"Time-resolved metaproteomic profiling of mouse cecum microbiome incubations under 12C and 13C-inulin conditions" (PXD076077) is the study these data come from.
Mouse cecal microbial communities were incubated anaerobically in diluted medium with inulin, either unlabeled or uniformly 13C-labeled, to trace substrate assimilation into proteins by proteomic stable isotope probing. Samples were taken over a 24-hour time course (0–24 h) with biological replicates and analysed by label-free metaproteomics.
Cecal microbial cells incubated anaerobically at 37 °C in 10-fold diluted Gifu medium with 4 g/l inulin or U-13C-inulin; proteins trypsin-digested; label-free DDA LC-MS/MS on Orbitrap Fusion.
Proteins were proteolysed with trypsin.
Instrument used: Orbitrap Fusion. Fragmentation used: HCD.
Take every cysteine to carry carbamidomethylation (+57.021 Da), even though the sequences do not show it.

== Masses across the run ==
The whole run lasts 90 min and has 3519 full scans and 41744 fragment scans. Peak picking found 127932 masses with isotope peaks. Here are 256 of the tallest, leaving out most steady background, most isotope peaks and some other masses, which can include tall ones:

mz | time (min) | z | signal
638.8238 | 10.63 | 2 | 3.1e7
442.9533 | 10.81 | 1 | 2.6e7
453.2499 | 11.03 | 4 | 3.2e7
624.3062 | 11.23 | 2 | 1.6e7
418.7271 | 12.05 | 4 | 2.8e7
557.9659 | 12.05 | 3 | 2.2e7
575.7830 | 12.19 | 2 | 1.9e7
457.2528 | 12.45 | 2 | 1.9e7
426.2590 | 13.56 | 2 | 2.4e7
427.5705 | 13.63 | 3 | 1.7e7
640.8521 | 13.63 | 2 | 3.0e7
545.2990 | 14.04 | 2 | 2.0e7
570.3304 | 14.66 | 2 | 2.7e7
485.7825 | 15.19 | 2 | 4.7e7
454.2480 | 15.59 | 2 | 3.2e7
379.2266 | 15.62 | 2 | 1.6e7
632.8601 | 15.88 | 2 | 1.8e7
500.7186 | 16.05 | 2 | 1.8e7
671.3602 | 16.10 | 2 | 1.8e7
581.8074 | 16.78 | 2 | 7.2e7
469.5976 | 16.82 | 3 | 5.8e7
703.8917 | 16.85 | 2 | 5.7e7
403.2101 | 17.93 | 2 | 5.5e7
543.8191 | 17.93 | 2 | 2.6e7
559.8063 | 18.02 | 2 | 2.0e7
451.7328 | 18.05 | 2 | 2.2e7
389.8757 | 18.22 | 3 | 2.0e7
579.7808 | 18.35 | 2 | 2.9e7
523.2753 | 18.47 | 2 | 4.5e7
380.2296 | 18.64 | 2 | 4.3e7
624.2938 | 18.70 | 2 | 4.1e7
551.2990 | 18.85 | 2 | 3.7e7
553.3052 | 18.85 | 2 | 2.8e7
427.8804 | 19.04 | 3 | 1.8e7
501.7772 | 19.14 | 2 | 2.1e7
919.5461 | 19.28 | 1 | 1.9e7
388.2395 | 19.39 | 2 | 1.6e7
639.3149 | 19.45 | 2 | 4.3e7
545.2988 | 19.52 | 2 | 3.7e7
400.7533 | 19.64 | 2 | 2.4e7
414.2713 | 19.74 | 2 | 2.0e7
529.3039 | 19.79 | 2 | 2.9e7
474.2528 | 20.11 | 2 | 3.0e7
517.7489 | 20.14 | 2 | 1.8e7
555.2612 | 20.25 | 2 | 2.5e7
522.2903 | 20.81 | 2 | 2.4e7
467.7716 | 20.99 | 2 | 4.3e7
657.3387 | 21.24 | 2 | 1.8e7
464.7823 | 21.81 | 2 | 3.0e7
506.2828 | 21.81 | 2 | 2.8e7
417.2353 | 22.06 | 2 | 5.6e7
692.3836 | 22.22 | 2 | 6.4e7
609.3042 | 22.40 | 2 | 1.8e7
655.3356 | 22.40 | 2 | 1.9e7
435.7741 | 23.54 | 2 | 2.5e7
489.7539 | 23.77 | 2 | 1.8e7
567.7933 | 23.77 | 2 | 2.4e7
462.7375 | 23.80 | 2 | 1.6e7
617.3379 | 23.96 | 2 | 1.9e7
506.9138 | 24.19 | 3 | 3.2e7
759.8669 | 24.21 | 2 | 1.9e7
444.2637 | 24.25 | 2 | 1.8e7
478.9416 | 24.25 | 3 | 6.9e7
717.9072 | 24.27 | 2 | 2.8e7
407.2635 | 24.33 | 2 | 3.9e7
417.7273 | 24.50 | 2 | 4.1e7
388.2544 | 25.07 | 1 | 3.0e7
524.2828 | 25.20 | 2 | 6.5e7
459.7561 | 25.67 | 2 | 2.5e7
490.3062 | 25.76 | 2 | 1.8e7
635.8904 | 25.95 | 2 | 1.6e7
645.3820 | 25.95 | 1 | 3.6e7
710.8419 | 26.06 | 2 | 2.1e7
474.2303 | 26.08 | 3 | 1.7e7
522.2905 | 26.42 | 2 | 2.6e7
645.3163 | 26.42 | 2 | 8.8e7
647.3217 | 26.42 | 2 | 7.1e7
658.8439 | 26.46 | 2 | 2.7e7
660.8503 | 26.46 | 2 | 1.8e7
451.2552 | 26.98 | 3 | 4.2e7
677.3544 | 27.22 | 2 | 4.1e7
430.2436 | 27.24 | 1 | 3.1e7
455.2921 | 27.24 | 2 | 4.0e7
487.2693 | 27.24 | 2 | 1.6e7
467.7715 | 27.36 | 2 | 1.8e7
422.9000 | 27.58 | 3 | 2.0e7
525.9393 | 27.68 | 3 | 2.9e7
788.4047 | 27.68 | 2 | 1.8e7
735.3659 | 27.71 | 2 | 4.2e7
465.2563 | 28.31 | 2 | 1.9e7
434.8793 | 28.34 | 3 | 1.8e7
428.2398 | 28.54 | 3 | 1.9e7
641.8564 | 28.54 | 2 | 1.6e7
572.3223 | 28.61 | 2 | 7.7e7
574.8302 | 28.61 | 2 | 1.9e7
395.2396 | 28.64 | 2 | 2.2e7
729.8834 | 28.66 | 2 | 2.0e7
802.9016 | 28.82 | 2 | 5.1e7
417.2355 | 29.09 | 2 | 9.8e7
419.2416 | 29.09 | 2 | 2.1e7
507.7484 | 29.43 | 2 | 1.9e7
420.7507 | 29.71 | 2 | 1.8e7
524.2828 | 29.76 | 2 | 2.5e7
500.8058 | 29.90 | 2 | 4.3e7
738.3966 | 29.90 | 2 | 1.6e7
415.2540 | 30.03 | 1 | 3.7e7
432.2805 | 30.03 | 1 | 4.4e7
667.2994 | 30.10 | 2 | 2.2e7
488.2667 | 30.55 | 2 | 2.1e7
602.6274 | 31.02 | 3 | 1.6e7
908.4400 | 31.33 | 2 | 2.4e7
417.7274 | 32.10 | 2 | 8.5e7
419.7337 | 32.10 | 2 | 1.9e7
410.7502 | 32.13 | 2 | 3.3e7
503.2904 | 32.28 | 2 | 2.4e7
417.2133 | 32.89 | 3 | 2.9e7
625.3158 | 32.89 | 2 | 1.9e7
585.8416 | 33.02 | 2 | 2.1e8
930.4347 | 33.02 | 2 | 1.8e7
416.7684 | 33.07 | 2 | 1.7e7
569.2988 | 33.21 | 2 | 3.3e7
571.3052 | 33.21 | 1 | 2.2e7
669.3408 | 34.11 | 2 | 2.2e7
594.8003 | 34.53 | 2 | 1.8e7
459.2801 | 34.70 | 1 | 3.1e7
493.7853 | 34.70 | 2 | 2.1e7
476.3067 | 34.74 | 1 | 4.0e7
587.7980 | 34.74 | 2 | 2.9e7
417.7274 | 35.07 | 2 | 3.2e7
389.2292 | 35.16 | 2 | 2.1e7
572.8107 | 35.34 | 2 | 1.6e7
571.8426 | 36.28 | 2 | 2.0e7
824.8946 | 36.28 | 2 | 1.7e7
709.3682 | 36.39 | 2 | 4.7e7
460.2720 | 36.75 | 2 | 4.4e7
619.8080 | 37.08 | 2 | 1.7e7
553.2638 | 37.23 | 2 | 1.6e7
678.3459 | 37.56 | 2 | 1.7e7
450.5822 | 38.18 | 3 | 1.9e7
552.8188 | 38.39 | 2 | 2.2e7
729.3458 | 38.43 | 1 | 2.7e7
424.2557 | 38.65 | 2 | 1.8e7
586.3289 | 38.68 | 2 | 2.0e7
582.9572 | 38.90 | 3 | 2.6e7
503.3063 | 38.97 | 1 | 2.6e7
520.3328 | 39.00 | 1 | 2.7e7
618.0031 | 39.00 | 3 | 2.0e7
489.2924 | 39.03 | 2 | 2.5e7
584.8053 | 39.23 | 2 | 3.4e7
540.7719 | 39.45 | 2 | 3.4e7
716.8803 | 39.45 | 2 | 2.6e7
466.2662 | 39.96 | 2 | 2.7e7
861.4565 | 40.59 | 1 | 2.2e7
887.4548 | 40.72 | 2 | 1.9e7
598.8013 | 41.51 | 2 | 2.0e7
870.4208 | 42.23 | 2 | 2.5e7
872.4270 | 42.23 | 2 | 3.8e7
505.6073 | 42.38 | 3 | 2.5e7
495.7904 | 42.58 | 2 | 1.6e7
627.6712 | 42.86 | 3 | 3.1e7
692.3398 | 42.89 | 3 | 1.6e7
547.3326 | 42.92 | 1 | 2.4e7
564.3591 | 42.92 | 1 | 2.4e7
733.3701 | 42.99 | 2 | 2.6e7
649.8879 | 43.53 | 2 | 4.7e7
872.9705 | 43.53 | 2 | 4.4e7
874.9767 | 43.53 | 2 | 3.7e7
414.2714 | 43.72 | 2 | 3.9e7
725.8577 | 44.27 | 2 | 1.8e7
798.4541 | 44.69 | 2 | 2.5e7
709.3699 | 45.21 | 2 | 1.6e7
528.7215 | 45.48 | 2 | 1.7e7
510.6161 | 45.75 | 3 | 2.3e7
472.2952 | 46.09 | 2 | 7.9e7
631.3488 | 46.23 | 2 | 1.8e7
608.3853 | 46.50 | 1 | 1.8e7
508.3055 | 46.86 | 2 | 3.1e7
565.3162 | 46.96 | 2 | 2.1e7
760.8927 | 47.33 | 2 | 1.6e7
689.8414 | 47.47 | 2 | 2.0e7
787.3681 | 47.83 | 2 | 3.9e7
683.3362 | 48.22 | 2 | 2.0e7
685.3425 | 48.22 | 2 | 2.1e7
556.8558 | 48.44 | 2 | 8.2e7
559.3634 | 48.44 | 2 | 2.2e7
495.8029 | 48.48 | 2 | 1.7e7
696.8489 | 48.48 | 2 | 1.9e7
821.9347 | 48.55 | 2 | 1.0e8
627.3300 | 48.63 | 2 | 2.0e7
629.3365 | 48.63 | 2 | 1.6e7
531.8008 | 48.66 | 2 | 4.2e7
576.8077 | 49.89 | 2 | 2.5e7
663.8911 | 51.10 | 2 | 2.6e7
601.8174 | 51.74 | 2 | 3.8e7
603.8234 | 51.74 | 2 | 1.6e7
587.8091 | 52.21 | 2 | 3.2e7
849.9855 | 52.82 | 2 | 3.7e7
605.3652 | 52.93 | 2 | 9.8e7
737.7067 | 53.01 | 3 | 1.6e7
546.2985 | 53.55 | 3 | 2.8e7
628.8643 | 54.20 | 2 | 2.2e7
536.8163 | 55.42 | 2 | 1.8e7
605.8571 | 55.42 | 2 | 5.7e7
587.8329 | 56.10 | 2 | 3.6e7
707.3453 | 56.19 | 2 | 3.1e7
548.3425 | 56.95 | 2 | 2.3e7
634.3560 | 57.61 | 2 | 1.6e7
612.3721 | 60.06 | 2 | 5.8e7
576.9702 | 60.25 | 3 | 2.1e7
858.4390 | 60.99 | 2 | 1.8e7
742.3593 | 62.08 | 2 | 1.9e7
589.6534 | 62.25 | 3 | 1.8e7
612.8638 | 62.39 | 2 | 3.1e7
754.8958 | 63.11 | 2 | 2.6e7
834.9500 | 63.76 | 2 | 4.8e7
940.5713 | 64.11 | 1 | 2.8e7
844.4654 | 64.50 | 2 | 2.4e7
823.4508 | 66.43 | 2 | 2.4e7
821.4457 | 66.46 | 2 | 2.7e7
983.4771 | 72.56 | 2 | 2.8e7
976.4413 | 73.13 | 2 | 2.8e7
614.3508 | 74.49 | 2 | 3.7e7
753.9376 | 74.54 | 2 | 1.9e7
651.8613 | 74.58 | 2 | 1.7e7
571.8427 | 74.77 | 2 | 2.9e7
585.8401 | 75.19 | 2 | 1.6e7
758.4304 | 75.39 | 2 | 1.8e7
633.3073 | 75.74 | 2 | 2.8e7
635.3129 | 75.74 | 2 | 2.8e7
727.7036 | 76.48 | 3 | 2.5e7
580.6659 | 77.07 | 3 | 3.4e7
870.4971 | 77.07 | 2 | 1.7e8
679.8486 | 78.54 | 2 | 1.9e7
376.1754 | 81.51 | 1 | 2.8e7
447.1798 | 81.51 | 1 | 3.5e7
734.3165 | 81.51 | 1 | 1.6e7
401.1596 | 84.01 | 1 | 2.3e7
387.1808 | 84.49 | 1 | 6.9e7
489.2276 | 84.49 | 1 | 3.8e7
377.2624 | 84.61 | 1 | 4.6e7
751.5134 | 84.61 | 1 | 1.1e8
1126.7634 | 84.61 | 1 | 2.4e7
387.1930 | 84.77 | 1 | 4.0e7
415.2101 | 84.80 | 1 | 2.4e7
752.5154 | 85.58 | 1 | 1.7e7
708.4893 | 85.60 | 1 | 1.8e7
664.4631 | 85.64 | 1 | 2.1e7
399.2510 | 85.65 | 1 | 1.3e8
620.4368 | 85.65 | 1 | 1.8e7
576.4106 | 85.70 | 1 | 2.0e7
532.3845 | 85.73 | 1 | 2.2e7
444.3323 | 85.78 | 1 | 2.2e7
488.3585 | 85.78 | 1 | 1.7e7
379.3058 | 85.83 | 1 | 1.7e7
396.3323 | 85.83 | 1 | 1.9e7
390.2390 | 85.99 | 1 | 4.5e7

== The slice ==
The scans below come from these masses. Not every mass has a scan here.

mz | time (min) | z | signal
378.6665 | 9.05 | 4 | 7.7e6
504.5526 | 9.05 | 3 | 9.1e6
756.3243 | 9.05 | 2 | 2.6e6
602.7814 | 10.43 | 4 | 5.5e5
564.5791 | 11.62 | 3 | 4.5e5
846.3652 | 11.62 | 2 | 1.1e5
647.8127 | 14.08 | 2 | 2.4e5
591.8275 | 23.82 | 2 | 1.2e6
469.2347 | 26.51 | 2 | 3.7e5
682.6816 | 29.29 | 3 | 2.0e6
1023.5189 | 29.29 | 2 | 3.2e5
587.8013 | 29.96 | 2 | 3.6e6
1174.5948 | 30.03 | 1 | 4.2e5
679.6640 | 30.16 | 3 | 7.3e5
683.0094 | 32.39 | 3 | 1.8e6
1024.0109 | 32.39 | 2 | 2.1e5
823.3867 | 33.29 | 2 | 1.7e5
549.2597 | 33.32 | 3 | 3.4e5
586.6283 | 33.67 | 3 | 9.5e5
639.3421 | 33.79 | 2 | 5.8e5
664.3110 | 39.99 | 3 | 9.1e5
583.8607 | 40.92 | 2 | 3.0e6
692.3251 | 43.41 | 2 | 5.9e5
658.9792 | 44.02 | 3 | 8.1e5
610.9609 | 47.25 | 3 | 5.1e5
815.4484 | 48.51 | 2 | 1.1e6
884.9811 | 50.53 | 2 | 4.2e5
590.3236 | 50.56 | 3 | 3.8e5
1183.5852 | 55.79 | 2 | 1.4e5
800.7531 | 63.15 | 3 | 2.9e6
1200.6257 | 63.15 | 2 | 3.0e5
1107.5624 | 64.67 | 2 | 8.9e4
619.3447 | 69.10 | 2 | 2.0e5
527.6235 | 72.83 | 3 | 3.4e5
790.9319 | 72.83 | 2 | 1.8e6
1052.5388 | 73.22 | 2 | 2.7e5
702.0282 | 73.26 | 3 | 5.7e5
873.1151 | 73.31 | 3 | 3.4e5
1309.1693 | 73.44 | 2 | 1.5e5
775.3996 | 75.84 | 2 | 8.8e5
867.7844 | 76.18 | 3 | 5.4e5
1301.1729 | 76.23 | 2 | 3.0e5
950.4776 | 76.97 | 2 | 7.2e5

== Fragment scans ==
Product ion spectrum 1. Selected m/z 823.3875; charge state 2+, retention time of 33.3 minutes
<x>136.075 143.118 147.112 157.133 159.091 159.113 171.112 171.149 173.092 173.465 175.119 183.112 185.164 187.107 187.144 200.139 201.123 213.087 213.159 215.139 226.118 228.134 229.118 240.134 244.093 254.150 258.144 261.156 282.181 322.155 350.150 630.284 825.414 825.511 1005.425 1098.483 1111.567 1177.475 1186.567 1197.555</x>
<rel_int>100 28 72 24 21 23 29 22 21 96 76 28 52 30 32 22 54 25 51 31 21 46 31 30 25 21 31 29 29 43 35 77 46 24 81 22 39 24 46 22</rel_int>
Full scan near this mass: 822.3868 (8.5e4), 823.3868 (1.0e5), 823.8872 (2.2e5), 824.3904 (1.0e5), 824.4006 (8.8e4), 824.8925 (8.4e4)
Fragment ions:
- 136.075: Y immonium
- 147.112: y1+
- 159.091: W immonium
- 261.156: y2+
- 322.155: a2+
- 350.150: b2+
- 1098.483: y9+
- 1197.555: y10+
Assignment: WYVVHTYSGYENK, fairly high

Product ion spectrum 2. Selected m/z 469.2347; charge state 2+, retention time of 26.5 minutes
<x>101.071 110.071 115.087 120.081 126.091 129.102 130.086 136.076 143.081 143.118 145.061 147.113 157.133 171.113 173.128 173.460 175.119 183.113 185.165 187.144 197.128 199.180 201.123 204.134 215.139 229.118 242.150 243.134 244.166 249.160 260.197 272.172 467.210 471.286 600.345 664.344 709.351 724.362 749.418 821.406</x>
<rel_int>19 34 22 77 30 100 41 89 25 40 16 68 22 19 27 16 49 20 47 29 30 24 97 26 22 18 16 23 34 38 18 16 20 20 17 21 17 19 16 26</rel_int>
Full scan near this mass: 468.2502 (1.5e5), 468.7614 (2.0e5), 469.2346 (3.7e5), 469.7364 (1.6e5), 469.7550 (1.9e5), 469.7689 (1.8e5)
Fragment ions:
- 129.102: y1-H2O+
- 130.086: y1-NH3+
- 136.076: Y immonium
- 147.113: y1+
- 201.123: a2+
- 204.134: y2+
- 229.118: b2+
- 709.351: y6+
Assignment: DINYLDGK, very low

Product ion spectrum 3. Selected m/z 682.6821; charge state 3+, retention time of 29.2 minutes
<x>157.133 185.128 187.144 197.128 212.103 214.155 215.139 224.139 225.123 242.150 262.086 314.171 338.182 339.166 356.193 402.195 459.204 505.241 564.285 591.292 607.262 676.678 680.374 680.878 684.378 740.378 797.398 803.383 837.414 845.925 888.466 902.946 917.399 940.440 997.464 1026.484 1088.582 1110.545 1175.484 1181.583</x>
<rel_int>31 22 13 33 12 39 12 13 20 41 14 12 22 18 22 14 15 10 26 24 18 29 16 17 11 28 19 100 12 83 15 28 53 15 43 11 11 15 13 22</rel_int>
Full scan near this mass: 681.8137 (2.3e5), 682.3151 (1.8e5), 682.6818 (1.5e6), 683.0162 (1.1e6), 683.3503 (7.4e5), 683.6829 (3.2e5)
Fragment ions:
- 157.133: internal AI-CO
- 185.128: internal AI
- 197.128: internal PV
- 212.103: internal NP
- 214.155: a2+
- 224.139: b2-H2O+
- 225.123: b2-NH3+
- 242.150: b2+
- 338.182: b3-H2O+
- 339.166: b3-NH3+
- 356.193: b3+
- 402.195: y8++
- 564.285: y18+++
- 591.292: y12++
- 607.262: y6+
- 676.678: p-H2O+++
- 740.378: y16++
- 797.398: y17++
- 803.383: y8+
- 837.414: y18-NH3++
- 845.925: y18++
- 902.946: y19++
- 940.440: y9+
- 997.464: y10+
- 1088.582: b12-H2O+
- 1110.545: y11+
- 1181.583: y12+
Assignment: QLNPNGGAIALGHPVGASGCR, high

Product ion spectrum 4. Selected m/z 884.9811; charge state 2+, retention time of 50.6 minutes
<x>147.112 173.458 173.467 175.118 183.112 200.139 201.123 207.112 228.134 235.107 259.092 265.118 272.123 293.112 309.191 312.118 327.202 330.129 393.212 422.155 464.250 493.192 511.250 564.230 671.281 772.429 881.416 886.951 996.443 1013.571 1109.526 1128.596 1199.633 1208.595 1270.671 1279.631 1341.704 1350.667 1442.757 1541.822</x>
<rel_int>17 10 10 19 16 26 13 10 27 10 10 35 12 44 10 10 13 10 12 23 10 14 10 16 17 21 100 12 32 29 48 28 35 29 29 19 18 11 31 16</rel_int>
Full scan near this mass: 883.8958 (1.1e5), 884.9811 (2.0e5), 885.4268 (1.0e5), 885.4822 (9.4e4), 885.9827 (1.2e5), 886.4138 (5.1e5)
Fragment ions:
- 175.118: y1+
- 200.139: a2+
- 228.134: b2+
- 309.191: b3-H2O+
- 327.202: b3+
- 772.429: y7+
- 1013.571: y10+
- 1128.596: y11+
- 1199.633: y12+
- 1270.671: y13+
- 1341.704: y14+
- 1442.757: y15+
- 1541.822: y16+
Assignment: QVVTAAADGAIAAVQVER, high

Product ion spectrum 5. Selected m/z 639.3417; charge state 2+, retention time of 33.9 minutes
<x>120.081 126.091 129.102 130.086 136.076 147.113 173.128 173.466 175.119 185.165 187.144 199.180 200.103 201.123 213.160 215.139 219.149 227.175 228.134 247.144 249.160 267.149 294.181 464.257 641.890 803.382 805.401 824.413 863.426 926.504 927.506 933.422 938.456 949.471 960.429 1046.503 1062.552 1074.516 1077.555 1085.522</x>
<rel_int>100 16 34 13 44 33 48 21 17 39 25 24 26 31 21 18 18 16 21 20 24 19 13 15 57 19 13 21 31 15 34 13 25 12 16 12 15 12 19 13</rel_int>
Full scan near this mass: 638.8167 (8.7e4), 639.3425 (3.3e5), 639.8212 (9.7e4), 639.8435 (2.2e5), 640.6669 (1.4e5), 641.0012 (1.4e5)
Fragment ions:
- 129.102: y1-H2O+
- 130.086: y1-NH3+
- 147.113: y1+
- 173.128: a2+
- 201.123: b2+
- 803.382: b8-H2O+
- 863.426: y9+
- 1077.555: y11+
Assignment: SITLSSTMGPGVK, very low; or SITLASTM(+15.99)GPGVK, very low
The evidence is split between these peptides.

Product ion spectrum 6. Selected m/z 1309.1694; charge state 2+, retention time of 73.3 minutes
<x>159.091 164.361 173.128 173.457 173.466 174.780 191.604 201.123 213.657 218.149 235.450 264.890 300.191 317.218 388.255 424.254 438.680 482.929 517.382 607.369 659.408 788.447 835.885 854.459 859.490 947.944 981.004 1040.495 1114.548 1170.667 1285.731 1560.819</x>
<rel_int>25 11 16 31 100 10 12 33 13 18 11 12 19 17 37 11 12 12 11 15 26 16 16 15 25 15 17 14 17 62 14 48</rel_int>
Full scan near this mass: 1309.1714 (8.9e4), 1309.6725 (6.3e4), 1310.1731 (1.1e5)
Fragment ions:
- 159.091: W immonium
- 173.128: a2+
- 201.123: b2+
- 218.149: y2+
- 300.191: b3+
- 317.218: y3+
- 388.255: y4+
- 659.408: y7+
- 788.447: y8+
- 859.490: y9+
- 981.004: y19++
- 1040.495: b10-NH3+
- 1170.667: y12+
- 1560.819: y15+
Assignment: TVVWNGPM(+15.99)GVFENPTLAEGTIAVAK, fairly high

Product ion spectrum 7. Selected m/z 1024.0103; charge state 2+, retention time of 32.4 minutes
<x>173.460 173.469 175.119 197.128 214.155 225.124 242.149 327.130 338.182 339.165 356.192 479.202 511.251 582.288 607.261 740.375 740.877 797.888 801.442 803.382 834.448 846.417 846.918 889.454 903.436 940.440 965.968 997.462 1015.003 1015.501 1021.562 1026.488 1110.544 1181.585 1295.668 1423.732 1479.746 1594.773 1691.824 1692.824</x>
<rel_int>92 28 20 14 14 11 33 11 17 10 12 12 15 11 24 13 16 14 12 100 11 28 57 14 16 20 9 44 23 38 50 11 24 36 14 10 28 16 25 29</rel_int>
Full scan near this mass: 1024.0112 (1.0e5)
Relative to scan 3, this peptide measures about 0.98 Da heavier. The peaks in common include that scan's b3+, y6+, y8+, y9+, y10+, y11+, y12+ and y16++. Shifted by that mass, divided by the ion's charge: scan 3's y17++ to 797.888, y18++ to 846.417, y19++ to 903.436.
Fragment ions:
- 175.119: y1+
- 197.128: internal PV
- 214.155: a2+
- 225.124: b2-NH3+
- 242.149: b2+
- 327.130: internal NPN(+0.98)
- 338.182: b3-H2O+
- 339.165: b3-NH3+
- 356.192: b3+
- 479.202: y4+
- 511.251: internal PN(+0.98)GGAI
- 582.288: y12-H2O++
- 607.261: y6+
- 740.375: y16++
- 740.877: b16-NH3++
- 797.888: y17++
- 803.382: y8+
- 846.417: y18++
- 903.436: y19++
- 940.440: y9+
- 997.462: y10+
- 1015.003: p-H2O++
- 1015.501: p-NH3++
- 1110.544: y11+
- 1181.585: y12+
- 1423.732: b15-NH3+
- 1479.746: y16+
- 1594.773: y17+
- 1691.824: y18+
- 1692.824: y18+ isotope
Assignment: QLNPN(+0.98)GGAIALGHPVGASGCR, high

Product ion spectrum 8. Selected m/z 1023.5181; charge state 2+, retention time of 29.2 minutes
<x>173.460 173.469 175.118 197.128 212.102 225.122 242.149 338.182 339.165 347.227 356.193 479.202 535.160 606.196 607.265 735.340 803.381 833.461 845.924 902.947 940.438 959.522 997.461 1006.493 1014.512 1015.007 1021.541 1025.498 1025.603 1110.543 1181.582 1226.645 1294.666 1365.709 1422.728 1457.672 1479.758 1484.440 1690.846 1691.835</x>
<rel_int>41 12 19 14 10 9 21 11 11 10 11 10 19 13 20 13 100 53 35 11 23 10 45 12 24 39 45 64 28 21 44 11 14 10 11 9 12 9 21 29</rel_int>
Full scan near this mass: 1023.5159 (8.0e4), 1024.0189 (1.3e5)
Same neutral mass as scan 3, at another charge and at about the same time. The peaks in common include that scan's y6+, y8+, y9+, y10+, y11+, y12+, y18++ and y19++.
Fragment ions:
- 175.118: y1+
- 197.128: internal PV
- 212.102: internal NP
- 225.122: b2-NH3+
- 242.149: b2+
- 338.182: b3-H2O+
- 339.165: b3-NH3+
- 356.193: b3+
- 479.202: y4+
- 607.265: y6+
- 735.340: b8-NH3+
- 803.381: y8+
- 845.924: y18++
- 902.947: y19++
- 940.438: y9+
- 997.461: y10+
- 1014.512: p-H2O++
- 1015.007: p-NH3++
- 1110.543: y11+
- 1181.582: y12+
- 1294.666: y13+
- 1365.709: y14+
- 1422.728: y15+
- 1479.758: y16+
- 1690.846: y18+
Assignment: QLNPNGGAIALGHPVGASGCR, high

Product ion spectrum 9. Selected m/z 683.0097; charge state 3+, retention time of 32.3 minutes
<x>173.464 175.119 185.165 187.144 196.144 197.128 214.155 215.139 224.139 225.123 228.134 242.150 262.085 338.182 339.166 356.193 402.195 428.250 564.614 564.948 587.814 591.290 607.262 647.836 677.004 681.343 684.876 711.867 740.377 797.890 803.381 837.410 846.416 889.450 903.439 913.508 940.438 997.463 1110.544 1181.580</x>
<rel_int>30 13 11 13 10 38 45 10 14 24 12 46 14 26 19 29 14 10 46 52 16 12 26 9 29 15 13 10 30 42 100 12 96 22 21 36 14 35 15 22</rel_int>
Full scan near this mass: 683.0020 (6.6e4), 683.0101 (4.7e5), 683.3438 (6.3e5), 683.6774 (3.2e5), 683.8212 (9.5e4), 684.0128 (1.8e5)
Same neutral mass as scan 7, at another charge and at about the same time. Recurring here: that scan's y9+, y10+, y11+, y12+, y16++, y17++, y18++ and y19++.
Fragment ions:
- 175.119: y1+
- 197.128: internal PV
- 214.155: a2+
- 224.139: b2-H2O+
- 225.123: b2-NH3+
- 228.134: internal LN
- 242.150: b2+
- 338.182: b3-H2O+
- 339.166: b3-NH3+
- 356.193: b3+
- 402.195: y8++
- 564.614: y18+++
- 564.948: y18+++ isotope
- 591.290: y12++
- 607.262: y6+
- 647.836: y13++
- 677.004: p-H2O+++
- 711.867: y15++
- 740.377: y16++
- 797.890: y17++
- 803.381: y8+
- 837.410: y18-H2O++
- 846.416: y18++
- 903.439: y19++
- 940.438: y9+
- 997.463: y10+
- 1110.544: y11+
- 1181.580: y12+
Assignment: QLNPN(+0.98)GGAIALGHPVGASGCR, high

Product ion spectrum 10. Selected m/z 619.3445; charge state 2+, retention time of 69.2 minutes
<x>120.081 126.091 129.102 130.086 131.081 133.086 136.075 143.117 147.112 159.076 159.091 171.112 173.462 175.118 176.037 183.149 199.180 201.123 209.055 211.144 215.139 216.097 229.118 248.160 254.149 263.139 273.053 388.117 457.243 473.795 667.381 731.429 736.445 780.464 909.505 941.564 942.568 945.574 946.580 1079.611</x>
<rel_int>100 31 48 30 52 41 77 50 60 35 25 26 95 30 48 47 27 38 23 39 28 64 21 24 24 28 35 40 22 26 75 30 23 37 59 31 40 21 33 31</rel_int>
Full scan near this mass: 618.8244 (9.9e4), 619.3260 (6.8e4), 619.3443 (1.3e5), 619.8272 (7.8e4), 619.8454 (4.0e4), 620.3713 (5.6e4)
Fragment ions:
- 120.081: F immonium
- 129.102: y1-H2O+
- 130.086: y1-NH3+
- 131.081: a2+
- 136.075: Y immonium
- 147.112: y1+
- 159.076: b2+
- 216.097: b3+
- 457.243: y3+
- 667.381: y5+
- 780.464: y6+
- 909.505: y7+
- 1079.611: y9+
Assignment: SAGLELPLFYK, high

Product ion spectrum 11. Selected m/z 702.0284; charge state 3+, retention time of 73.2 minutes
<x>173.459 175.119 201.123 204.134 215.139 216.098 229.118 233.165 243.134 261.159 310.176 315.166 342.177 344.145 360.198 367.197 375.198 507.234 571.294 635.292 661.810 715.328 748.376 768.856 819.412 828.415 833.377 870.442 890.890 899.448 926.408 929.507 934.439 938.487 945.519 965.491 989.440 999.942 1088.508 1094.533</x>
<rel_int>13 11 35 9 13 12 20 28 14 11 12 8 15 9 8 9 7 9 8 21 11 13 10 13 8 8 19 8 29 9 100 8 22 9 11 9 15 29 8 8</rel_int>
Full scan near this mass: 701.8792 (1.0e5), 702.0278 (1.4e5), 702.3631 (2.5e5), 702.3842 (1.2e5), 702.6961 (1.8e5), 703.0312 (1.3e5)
Fragment ions:
- 175.119: y1+
- 342.177: b3+
- 360.198: y3+
- 507.234: y4+
- 571.294: y5-CH4SO+
- 635.292: y5+
- 748.376: y6+
- 819.412: y7+
- 870.442: y8-CH4SO+
- 934.439: y8+
- 938.487: b9-H2O+
Assignment: VNQIGTLTETLDAIQM(+15.99)ANR, fairly high

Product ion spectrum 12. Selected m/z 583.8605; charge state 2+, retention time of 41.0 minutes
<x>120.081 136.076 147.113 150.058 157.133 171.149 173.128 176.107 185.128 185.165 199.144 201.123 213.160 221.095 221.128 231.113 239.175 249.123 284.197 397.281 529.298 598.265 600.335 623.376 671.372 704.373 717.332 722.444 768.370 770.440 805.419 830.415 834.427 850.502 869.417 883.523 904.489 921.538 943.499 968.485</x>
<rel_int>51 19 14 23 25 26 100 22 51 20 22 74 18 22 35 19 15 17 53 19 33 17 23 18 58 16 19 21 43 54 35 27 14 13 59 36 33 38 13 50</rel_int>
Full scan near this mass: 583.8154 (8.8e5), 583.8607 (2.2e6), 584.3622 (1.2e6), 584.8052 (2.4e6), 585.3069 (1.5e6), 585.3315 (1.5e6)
Fragment ions:
- 147.113: y1+
- 157.133: a2+
- 185.128: b2+
- 284.197: b3+
- 397.281: b4+
- 529.298: y5+
- 600.335: y6+
- 671.372: y7+
- 770.440: y8+
- 883.523: y9+
- 921.538: b10+
Assignment: LAVLVAAPEGVK, high
Another precursor seems to contribute: TVVTGIEM(+15.99)FR (2+), giving b2+ 201.123, y4+ 598.265, y6+ 768.370, y7+ 869.417, y8+ 968.485

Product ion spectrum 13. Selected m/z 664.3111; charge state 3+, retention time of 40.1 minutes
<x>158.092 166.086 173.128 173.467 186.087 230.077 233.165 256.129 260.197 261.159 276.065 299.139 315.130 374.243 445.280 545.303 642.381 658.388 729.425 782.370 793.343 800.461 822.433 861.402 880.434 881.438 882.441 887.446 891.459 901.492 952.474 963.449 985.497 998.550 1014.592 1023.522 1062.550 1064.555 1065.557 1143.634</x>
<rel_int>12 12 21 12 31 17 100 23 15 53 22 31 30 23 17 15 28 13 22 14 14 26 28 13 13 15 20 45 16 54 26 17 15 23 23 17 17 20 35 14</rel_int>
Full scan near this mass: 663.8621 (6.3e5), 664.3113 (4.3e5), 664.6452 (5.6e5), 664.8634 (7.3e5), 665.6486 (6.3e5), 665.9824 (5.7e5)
Fragment ions:
- 256.129: b3-H2O+
- 445.280: y4+
- 887.446: y8+
Assignment: SSVM(+15.99)FDGHNLPTDENLAK, low

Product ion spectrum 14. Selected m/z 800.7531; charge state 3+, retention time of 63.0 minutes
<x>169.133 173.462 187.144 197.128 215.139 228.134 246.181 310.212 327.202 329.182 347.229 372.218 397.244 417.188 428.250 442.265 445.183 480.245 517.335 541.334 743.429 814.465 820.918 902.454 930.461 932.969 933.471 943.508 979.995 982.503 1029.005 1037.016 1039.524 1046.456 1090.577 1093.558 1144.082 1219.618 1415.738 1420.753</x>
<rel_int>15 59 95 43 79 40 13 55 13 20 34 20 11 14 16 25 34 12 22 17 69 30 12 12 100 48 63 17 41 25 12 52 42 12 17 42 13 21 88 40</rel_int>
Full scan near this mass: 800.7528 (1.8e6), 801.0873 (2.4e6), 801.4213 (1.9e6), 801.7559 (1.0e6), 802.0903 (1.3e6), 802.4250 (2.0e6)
Fragment ions:
- 187.144: a2+
- 197.128: b2-H2O+
- 215.139: b2+
- 228.134: internal LN
- 246.181: y2+
- 310.212: b3-H2O+
- 327.202: internal LNV
- 329.182: internal TLN
- 347.229: y3+
- 372.218: y7++
- 428.250: internal TLNV
- 442.265: b4+
- 445.183: internal GYSH
- 517.335: y5+
- 541.334: b5+
- 743.429: y7+
- 814.465: y8+
- 930.461: y17++
- 943.508: y9+
- 979.995: y18++
- 1037.016: y19++
- 1090.577: y10+
- 1093.558: y20++
- 1144.082: y21++
- 1219.618: y11+
- 1415.738: y13+
Assignment: LTLNVGYSHPVEFEAPEGITVK, high

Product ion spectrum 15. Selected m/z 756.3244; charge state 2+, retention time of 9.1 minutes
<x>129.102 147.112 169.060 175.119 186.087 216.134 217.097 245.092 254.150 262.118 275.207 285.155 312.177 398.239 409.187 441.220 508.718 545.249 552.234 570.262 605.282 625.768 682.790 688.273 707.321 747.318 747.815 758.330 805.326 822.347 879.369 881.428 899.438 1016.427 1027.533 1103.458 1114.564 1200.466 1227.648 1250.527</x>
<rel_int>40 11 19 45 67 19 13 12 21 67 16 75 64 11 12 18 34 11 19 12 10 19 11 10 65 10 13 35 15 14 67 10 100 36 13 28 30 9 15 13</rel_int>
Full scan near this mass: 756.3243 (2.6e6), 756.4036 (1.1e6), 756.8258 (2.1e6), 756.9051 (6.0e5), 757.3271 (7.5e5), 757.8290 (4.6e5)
Fragment ions:
- 175.119: y1+
- 245.092: b2-NH3+
- 262.118: b2+
- 312.177: y2+
- 409.187: b3+
- 441.220: y3+
- 508.718: y8++
- 552.234: y9++
- 570.262: y4+
- 625.768: y10++
- 682.790: y11++
- 707.321: y5+
- 747.318: p-H2O++
- 747.815: p-NH3++
- 805.326: b7+
- 822.347: y6+
- 879.369: y7+
- 1016.427: y8+
- 1103.458: y9+
- 1200.466: b10+
- 1250.527: y10+
Assignment: FNFSHGDHEEHR, high

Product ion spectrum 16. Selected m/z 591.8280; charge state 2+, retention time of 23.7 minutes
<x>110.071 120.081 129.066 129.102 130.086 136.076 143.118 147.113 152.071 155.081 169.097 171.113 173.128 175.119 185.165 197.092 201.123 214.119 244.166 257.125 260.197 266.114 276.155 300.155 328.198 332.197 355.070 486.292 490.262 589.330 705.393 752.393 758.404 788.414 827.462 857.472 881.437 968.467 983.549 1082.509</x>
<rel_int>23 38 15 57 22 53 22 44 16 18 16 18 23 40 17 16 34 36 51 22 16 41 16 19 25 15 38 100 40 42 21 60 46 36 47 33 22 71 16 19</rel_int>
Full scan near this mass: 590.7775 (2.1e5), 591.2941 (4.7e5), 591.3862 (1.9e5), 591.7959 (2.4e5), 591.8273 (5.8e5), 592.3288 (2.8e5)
Fragment ions: nothing assigned
Assignment: unknown

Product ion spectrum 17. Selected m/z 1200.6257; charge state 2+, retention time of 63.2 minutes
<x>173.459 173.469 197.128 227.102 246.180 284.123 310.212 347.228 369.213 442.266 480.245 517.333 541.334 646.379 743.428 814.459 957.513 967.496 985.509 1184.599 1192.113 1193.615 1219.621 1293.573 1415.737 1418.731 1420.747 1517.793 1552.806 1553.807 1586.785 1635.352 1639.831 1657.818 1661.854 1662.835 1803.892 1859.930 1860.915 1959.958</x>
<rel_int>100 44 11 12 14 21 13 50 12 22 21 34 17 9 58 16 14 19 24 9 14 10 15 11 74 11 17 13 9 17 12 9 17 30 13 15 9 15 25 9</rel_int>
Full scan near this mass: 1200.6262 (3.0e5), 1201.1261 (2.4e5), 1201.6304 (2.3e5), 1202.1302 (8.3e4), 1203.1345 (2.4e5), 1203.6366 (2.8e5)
Same neutral mass as scan 14, in a different charge state and at about the same time. Shared peaks include that scan's b5+, y2+, y3+, y5+, y7+, y8+, y11+ and y13+.
Fragment ions:
- 197.128: b2-H2O+
- 227.102: internal PE
- 246.180: y2+
- 284.123: internal PEG
- 310.212: b3-H2O+
- 347.228: y3+
- 442.266: b4+
- 517.333: y5+
- 541.334: b5+
- 646.379: y6+
- 743.428: y7+
- 814.459: y8+
- 957.513: a9+
- 967.496: b9-H2O+
- 985.509: b9+
- 1192.113: p-NH3++
- 1219.621: y11+
- 1415.737: y13+
- 1552.806: y14+
- 1553.807: y14+ isotope
- 1586.785: b14+
- 1639.831: y15+
- 1657.818: b15+
- 1859.930: y17+
Assignment: LTLNVGYSHPVEFEAPEGITVK, high

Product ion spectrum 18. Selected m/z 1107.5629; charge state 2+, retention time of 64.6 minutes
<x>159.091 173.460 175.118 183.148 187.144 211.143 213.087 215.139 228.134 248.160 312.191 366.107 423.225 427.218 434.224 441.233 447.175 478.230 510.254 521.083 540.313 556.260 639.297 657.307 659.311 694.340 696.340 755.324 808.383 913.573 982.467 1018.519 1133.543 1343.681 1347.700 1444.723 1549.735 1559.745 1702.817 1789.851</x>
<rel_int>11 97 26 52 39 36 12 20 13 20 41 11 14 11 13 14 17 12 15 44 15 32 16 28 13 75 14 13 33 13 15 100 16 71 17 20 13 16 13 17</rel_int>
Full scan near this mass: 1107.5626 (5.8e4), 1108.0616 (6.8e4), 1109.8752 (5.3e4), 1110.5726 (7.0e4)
Fragment ions:
- 183.148: internal LP-CO
- 187.144: a2+
- 211.143: internal LP
- 213.087: internal DP
- 215.139: b2+
- 228.134: internal IN
- 248.160: y2+
- 312.191: b3+
- 423.225: internal PLDP
- 427.218: internal DTPL
- 434.224: y4+
- 441.233: internal PITE
- 447.175: internal TEDT
- 556.260: internal PITED
- 657.307: internal PITEDT
- 694.340: y6+
- 808.383: y7+
- 1018.519: y9+
- 1133.543: y10+
- 1343.681: y12+
- 1444.723: y13+
- 1559.745: y14+
- 1789.851: y16+
Assignment: TLPITEDTPLDPINPYGETK, high

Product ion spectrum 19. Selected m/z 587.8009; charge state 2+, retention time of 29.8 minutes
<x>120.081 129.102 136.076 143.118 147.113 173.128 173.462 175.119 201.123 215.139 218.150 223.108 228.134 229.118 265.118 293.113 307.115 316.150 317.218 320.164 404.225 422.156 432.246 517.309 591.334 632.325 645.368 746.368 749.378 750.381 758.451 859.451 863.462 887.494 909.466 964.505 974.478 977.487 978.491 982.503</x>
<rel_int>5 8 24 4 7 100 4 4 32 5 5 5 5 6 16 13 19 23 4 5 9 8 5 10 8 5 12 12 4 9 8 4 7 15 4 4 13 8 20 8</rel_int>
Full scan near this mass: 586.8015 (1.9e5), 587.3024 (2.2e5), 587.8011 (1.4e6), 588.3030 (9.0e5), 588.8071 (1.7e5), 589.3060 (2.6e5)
Fragment ions:
- 129.102: y1-H2O+
- 147.113: y1+
- 173.128: a2+
- 201.123: b2+
- 218.150: y2+
- 228.134: internal IN
- 229.118: internal ID
- 316.150: b3+
- 317.218: y3+
- 432.246: y4+
- 632.325: y6+
- 746.368: y7+
- 859.451: y8+
- 974.478: y9+
Assignment: SIDINAEDVAK, high

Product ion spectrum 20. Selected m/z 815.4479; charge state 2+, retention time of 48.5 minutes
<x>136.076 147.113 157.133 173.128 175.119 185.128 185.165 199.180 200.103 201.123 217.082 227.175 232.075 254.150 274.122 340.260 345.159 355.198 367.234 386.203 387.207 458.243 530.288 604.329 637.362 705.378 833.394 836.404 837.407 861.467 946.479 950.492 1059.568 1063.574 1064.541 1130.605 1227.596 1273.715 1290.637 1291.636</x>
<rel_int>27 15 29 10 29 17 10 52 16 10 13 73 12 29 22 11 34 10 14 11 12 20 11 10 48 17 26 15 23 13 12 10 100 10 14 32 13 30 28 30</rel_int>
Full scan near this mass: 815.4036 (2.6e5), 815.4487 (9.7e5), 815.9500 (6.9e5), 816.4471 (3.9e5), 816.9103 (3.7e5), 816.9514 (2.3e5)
Fragment ions:
- 147.113: y1+
- 173.128: internal VT-CO
- 199.180: a2+
- 201.123: internal VT
- 227.175: b2+
- 232.075: internal CA
- 274.122: internal IC
- 340.260: b3+
- 345.159: internal ICA
- 355.198: internal PTGV
- 386.203: y3-H2O+
- 387.207: internal LIC
- 458.243: internal LICA
- 530.288: y10++
- 604.329: y5+
- 705.378: y6+
- 861.467: y8+
- 1059.568: y10+
- 1130.605: y11+
- 1290.637: y12+
- 1291.636: y12+ isotope
Assignment: ILICAPTGVTSIEQK, high

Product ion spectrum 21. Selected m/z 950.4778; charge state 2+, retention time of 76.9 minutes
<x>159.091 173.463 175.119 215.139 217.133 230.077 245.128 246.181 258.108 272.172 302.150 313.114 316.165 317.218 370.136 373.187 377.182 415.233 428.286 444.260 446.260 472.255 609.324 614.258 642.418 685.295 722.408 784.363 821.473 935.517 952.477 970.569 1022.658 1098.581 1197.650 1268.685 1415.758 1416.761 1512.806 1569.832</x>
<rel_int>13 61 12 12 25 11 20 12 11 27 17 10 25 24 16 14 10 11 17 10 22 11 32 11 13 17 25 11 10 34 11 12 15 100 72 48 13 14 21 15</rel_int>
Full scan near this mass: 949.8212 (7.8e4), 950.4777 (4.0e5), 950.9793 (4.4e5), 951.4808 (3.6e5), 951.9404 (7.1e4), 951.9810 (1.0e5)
Fragment ions:
- 175.119: y1+
- 1416.761: b15+
Assignment: GPPPSGRPPARSTASGHDR, very low; or YAGQEIEFVISEFNPR via the M+1 peak, very low
The evidence is split between these peptides.

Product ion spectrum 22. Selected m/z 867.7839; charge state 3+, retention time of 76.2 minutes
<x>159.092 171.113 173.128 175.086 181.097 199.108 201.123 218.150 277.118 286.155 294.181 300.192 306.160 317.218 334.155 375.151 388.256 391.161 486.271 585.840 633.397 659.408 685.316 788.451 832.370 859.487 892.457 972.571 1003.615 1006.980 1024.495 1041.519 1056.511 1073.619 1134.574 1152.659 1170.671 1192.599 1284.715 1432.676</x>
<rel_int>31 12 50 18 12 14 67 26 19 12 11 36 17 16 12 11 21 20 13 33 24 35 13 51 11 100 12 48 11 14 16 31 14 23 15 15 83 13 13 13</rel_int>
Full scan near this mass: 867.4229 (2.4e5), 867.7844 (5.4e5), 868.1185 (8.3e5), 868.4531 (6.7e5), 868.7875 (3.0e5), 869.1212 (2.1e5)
Relative to scan 6, the neutral mass is about 15.99 Da lighter. Shared peaks include that scan's b3+, y2+, y3+, y4+, y7+, y8+, y9+ and y12+.
Fragment ions:
- 159.092: W immonium
- 171.113: internal AV
- 173.128: a2+
- 181.097: internal PT-H2O
- 199.108: internal PT
- 201.123: b2+
- 218.150: y2+
- 277.118: internal FE
- 286.155: internal VW
- 300.192: b3+
- 317.218: y3+
- 388.256: y4+
- 391.161: internal FEN
- 486.271: b4+
- 585.840: y12++
- 659.408: y7+
- 788.451: y8+
- 859.487: y9+
- 972.571: y10+
- 1024.495: b10-NH3+
- 1041.519: b10+
- 1073.619: y11+
- 1152.659: y12-H2O+
- 1170.671: y12+
- 1192.599: y23-NH3++
- 1284.715: y13+
Assignment: TVVWNGPMGVFENPTLAEGTIAVAK, high

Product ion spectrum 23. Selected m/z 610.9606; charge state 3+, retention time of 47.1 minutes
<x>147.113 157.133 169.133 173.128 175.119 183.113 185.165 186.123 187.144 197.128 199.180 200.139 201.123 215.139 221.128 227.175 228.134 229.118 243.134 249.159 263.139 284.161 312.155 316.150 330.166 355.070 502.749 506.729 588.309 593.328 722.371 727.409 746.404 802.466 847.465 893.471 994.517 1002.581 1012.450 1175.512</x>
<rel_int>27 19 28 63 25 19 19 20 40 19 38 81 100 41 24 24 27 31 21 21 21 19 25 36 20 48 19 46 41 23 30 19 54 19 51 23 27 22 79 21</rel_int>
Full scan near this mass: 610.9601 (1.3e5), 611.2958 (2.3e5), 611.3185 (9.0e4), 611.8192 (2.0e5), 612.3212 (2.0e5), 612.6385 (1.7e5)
Fragment ions:
- 147.113: y1+
- 186.123: y2-H2O+
- 200.139: a2+
- 228.134: b2+
- 312.155: b3-NH3+
- 316.150: internal TDV
- 330.166: internal LTD
- 506.729: y9++
- 1012.450: y9+
- 1175.512: y10+
Assignment: NLTDVLYPCDDHIAGK, fairly high

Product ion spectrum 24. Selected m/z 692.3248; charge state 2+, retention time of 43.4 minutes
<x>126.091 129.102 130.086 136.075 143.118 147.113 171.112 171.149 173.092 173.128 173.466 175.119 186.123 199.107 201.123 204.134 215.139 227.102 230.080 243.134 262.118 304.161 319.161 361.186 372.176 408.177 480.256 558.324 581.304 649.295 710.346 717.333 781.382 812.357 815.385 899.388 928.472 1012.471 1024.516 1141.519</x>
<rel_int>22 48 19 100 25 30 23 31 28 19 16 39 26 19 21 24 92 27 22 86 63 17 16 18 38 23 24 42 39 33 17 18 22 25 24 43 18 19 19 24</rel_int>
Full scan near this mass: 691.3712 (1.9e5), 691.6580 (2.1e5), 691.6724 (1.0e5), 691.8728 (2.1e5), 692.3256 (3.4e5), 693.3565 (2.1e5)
Fragment ions:
- 129.102: y1-H2O+
- 130.086: y1-NH3+
- 136.075: Y immonium
- 147.113: y1+
- 173.128: internal LS-CO
- 186.123: y2-H2O+
- 201.123: internal LS
- 204.134: y2+
- 215.139: a2+
- 243.134: b2+
- 319.161: y3+
- 372.176: b3+
- 649.295: y6+
- 812.357: y7+
- 899.388: y8+
- 1012.471: y9+
- 1141.519: y10+
Assignment: IEELSYGSWDGK, high

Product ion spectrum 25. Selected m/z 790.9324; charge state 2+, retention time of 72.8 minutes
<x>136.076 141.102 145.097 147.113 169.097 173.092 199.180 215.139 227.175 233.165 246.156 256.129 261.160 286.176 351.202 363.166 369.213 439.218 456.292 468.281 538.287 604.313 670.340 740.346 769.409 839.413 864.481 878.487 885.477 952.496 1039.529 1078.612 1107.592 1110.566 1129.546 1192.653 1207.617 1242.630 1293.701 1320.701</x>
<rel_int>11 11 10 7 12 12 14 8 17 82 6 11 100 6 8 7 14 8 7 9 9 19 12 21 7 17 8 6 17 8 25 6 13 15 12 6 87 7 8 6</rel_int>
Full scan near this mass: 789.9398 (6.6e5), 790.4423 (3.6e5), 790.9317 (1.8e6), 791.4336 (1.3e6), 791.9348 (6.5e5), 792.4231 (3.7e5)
Fragment ions:
- 136.076: Y immonium
- 141.102: internal PA-CO
- 147.113: y1+
- 169.097: internal PA
- 233.165: a2+
- 256.129: internal PAS
- 261.160: b2+
- 369.213: internal IPAS
- 439.218: y3+
- 468.281: internal PASLV
- 538.287: y4+
- 604.313: y11++
- 740.346: y6+
- 839.413: y7+
- 952.496: y8+
- 1039.529: y9+
- 1110.566: y10+
- 1207.617: y11+
- 1320.701: y12+
Assignment: IFIPASLVSDVYEK, high
Another precursor seems to contribute: AYQITQFFQPLAR (2+), giving y2+ 246.156, b3+ 363.166, y4+ 456.292, y7+ 878.487, y9+ 1107.592

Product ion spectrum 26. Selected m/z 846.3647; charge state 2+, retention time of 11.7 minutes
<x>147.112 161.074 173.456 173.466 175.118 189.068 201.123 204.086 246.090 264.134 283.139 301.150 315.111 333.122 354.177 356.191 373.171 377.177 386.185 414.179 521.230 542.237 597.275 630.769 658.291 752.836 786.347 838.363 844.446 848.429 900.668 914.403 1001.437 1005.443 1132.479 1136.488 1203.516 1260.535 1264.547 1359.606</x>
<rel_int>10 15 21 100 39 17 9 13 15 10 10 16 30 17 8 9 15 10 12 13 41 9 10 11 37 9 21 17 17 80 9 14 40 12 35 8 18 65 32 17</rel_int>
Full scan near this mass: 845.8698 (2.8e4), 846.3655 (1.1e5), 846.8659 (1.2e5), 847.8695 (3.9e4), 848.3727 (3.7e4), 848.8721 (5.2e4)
Fragment ions:
- 161.074: a2+
- 175.118: y1+
- 189.068: b2+
- 246.090: b3+
- 301.150: internal GSVG
- 315.111: b4-H2O+
- 333.122: b4+
- 377.177: y3+
- 414.179: b5-H2O+
- 521.230: y5+
- 542.237: b7-H2O+
- 630.769: y12++
- 658.291: y6+
- 786.347: y7+
- 914.403: y8+
- 1001.437: y9+
- 1132.479: y10+
- 1203.516: y11+
- 1260.535: y12+
- 1359.606: y13+
Assignment: GMGSVGAMSQQHGSSDR, high

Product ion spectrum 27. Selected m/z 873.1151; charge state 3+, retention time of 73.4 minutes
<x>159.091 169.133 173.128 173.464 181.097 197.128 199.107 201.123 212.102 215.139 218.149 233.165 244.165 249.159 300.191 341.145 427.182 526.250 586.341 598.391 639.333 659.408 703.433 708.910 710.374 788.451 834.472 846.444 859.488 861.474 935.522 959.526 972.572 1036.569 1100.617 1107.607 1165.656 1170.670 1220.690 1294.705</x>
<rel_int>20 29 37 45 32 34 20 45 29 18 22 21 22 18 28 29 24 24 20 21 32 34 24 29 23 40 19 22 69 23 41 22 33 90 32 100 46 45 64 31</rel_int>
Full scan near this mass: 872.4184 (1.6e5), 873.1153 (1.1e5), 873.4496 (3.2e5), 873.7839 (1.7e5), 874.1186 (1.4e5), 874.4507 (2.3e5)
The same neutral mass as scan 6, at another charge and at about the same time. Recurring here: that scan's b2+, b3+, y2+, y7+, y8+, y9+ and y12+.
Fragment ions:
- 159.091: W immonium
- 173.128: a2+
- 201.123: b2+
- 218.149: y2+
- 300.191: b3+
- 341.145: internal ENP
- 659.408: y7+
- 788.451: y8+
- 859.488: y9+
- 972.572: y10+
- 1170.670: y12+
Assignment: TVVWNGPM(+15.99)GVFENPTLAEGTIAVAK, fairly high

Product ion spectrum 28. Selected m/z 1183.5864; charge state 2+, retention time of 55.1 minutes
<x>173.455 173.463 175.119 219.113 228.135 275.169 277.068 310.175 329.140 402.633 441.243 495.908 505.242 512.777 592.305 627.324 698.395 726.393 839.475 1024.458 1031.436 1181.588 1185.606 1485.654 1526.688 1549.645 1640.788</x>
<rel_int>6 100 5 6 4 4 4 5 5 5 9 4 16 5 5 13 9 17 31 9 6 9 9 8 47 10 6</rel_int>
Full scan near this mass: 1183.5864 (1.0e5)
Fragment ions:
- 310.175: y2+
- 627.324: b6+
- 698.395: a7+
- 726.393: b7+
- 839.475: b8+
- 1526.688: y13+
Assignment: LYGGVHVLPPYQQASGSDWYK via the M+1 peak, low

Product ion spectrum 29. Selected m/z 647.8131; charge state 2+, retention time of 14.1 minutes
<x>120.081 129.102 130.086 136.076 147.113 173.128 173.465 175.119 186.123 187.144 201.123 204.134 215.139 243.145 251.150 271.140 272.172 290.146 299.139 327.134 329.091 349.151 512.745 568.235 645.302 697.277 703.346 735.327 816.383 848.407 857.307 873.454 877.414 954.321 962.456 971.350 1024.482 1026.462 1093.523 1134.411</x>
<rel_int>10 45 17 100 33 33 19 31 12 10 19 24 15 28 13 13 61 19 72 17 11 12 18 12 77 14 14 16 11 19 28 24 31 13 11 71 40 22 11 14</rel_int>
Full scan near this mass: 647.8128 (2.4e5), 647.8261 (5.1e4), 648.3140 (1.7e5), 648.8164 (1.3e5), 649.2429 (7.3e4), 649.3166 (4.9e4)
Fragment ions:
- 120.081: F immonium
- 129.102: y1-H2O+
- 130.086: y1-NH3+
- 136.076: Y immonium
- 147.113: y1+
- 243.145: a4+
- 271.140: b4+
- 512.745: y10++
- 877.414: y9+
- 1024.482: y10+
Assignment: GGGVFGGAHYSASK, low

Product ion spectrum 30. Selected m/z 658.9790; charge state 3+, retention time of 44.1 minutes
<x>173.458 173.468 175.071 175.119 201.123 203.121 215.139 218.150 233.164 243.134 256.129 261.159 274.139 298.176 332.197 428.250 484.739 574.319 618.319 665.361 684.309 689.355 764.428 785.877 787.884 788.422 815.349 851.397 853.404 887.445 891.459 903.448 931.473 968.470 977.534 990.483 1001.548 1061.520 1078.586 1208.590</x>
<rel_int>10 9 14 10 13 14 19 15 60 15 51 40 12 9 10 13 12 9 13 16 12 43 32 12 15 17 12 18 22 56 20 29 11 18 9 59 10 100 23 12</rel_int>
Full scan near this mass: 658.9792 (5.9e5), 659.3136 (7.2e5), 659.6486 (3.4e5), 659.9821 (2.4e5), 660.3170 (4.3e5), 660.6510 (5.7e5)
Fragment ions:
- 175.071: b2+
- 201.123: y2-NH3+
- 218.150: y2+
- 256.129: b3-H2O+
- 274.139: b3+
- 428.250: y4-NH3+
- 574.319: y5+
- 785.877: y14++
- 851.397: y15++
- 887.445: y8+
Assignment: SSVMFDGHNLPTDENLAK, fairly high

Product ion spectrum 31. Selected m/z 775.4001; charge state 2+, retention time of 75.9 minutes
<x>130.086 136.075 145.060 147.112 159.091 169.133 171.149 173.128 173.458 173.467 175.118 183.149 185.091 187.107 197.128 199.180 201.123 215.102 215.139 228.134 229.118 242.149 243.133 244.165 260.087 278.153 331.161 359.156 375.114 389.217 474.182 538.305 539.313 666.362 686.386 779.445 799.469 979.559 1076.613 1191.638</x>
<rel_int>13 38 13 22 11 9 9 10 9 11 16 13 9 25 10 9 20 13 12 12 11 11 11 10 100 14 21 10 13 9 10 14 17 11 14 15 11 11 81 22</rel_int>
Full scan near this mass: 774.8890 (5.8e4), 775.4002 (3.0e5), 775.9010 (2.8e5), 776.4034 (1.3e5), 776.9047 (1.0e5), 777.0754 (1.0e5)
Fragment ions:
- 130.086: y1-NH3+
- 145.060: b2+
- 147.112: y1+
- 173.128: internal SL-CO
- 185.091: internal PS
- 187.107: internal DV-CO
- 201.123: internal SL
- 215.102: internal DV
- 242.149: internal LQ
- 260.087: b3+
- 278.153: y2+
- 331.161: a4+
- 359.156: b4+
- 389.217: internal LQF
- 474.182: b5+
- 538.305: y4+
- 539.313: internal PSLLQ
- 666.362: y5+
- 686.386: internal PSLLQF
- 779.445: y6+
- 979.559: y8+
- 1076.613: y9+
- 1191.638: y10+
Assignment: SGDVDPSLLQFIMK, high

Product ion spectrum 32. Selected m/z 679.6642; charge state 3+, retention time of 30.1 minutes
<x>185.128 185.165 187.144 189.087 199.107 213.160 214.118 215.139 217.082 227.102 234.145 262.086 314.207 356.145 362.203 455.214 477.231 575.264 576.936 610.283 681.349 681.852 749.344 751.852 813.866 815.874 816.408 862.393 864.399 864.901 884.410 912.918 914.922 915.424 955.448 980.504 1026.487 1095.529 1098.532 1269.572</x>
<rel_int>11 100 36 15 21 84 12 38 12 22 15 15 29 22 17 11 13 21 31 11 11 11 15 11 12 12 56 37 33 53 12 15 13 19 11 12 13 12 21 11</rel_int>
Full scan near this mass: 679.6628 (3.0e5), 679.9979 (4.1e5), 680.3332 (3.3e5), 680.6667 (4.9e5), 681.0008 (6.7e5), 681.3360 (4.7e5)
Fragment ions:
- 185.165: a2+
- 187.144: internal LT-CO
- 199.107: internal TP
- 213.160: b2+
- 215.139: internal LT
- 227.102: internal PE
- 234.145: y2+
- 314.207: b3+
- 356.145: internal PEE
- 362.203: y3+
- 455.214: internal PEEV
- 477.231: y4+
- 575.264: y15+++
- 749.344: y13++
- 813.866: y14++
- 816.408: y7+
- 862.393: y15++
- 912.918: y16++
- 1269.572: y11+
Assignment: VLTPEEVSDNHPEIDQSK, high

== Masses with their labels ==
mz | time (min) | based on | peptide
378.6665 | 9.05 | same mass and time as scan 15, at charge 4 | FNFSHGDHEEHR
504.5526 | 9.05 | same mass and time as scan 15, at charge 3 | FNFSHGDHEEHR
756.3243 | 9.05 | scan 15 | FNFSHGDHEEHR
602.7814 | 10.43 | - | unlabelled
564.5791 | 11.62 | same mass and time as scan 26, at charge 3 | GMGSVGAMSQQHGSSDR
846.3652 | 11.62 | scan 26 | GMGSVGAMSQQHGSSDR
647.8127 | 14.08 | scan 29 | GGGVFGGAHYSASK (uncertain)
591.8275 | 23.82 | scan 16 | unlabelled
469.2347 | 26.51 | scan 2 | DINYLDGK (only a guess)
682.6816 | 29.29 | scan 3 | QLNPNGGAIALGHPVGASGCR
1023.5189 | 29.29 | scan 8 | QLNPNGGAIALGHPVGASGCR
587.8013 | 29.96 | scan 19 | SIDINAEDVAK
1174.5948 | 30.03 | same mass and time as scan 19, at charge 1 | SIDINAEDVAK
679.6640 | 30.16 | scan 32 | VLTPEEVSDNHPEIDQSK
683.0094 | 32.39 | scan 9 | QLNPN(+0.98)GGAIALGHPVGASGCR
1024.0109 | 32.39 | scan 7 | QLNPN(+0.98)GGAIALGHPVGASGCR
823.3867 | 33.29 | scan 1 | WYVVHTYSGYENK
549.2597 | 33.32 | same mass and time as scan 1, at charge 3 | WYVVHTYSGYENK
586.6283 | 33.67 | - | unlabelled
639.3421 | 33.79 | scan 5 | SITLSSTMGPGVK (only a guess)
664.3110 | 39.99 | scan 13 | SSVM(+15.99)FDGHNLPTDENLAK (uncertain)
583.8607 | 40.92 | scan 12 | LAVLVAAPEGVK
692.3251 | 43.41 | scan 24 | IEELSYGSWDGK
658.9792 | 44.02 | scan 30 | SSVMFDGHNLPTDENLAK
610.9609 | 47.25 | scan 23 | NLTDVLYPCDDHIAGK
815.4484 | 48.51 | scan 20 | ILICAPTGVTSIEQK
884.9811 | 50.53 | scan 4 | QVVTAAADGAIAAVQVER
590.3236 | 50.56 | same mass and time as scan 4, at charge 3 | QVVTAAADGAIAAVQVER
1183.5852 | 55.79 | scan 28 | LYGGVHVLPPYQQASGSDWYK via the M+1 peak (uncertain)
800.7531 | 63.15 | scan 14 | LTLNVGYSHPVEFEAPEGITVK
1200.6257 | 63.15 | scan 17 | LTLNVGYSHPVEFEAPEGITVK
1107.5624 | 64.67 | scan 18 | TLPITEDTPLDPINPYGETK
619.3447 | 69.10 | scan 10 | SAGLELPLFYK
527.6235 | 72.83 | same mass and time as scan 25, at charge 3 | IFIPASLVSDVYEK
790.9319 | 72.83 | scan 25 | IFIPASLVSDVYEK
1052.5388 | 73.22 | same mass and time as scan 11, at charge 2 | VNQIGTLTETLDAIQM(+15.99)ANR
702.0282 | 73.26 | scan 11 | VNQIGTLTETLDAIQM(+15.99)ANR
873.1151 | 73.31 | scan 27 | TVVWNGPM(+15.99)GVFENPTLAEGTIAVAK
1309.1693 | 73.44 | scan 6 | TVVWNGPM(+15.99)GVFENPTLAEGTIAVAK
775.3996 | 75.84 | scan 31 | SGDVDPSLLQFIMK
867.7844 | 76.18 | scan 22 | TVVWNGPMGVFENPTLAEGTIAVAK
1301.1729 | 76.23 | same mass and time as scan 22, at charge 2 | TVVWNGPMGVFENPTLAEGTIAVAK
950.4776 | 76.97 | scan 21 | GPPPSGRPPARSTASGHDR (only a guess)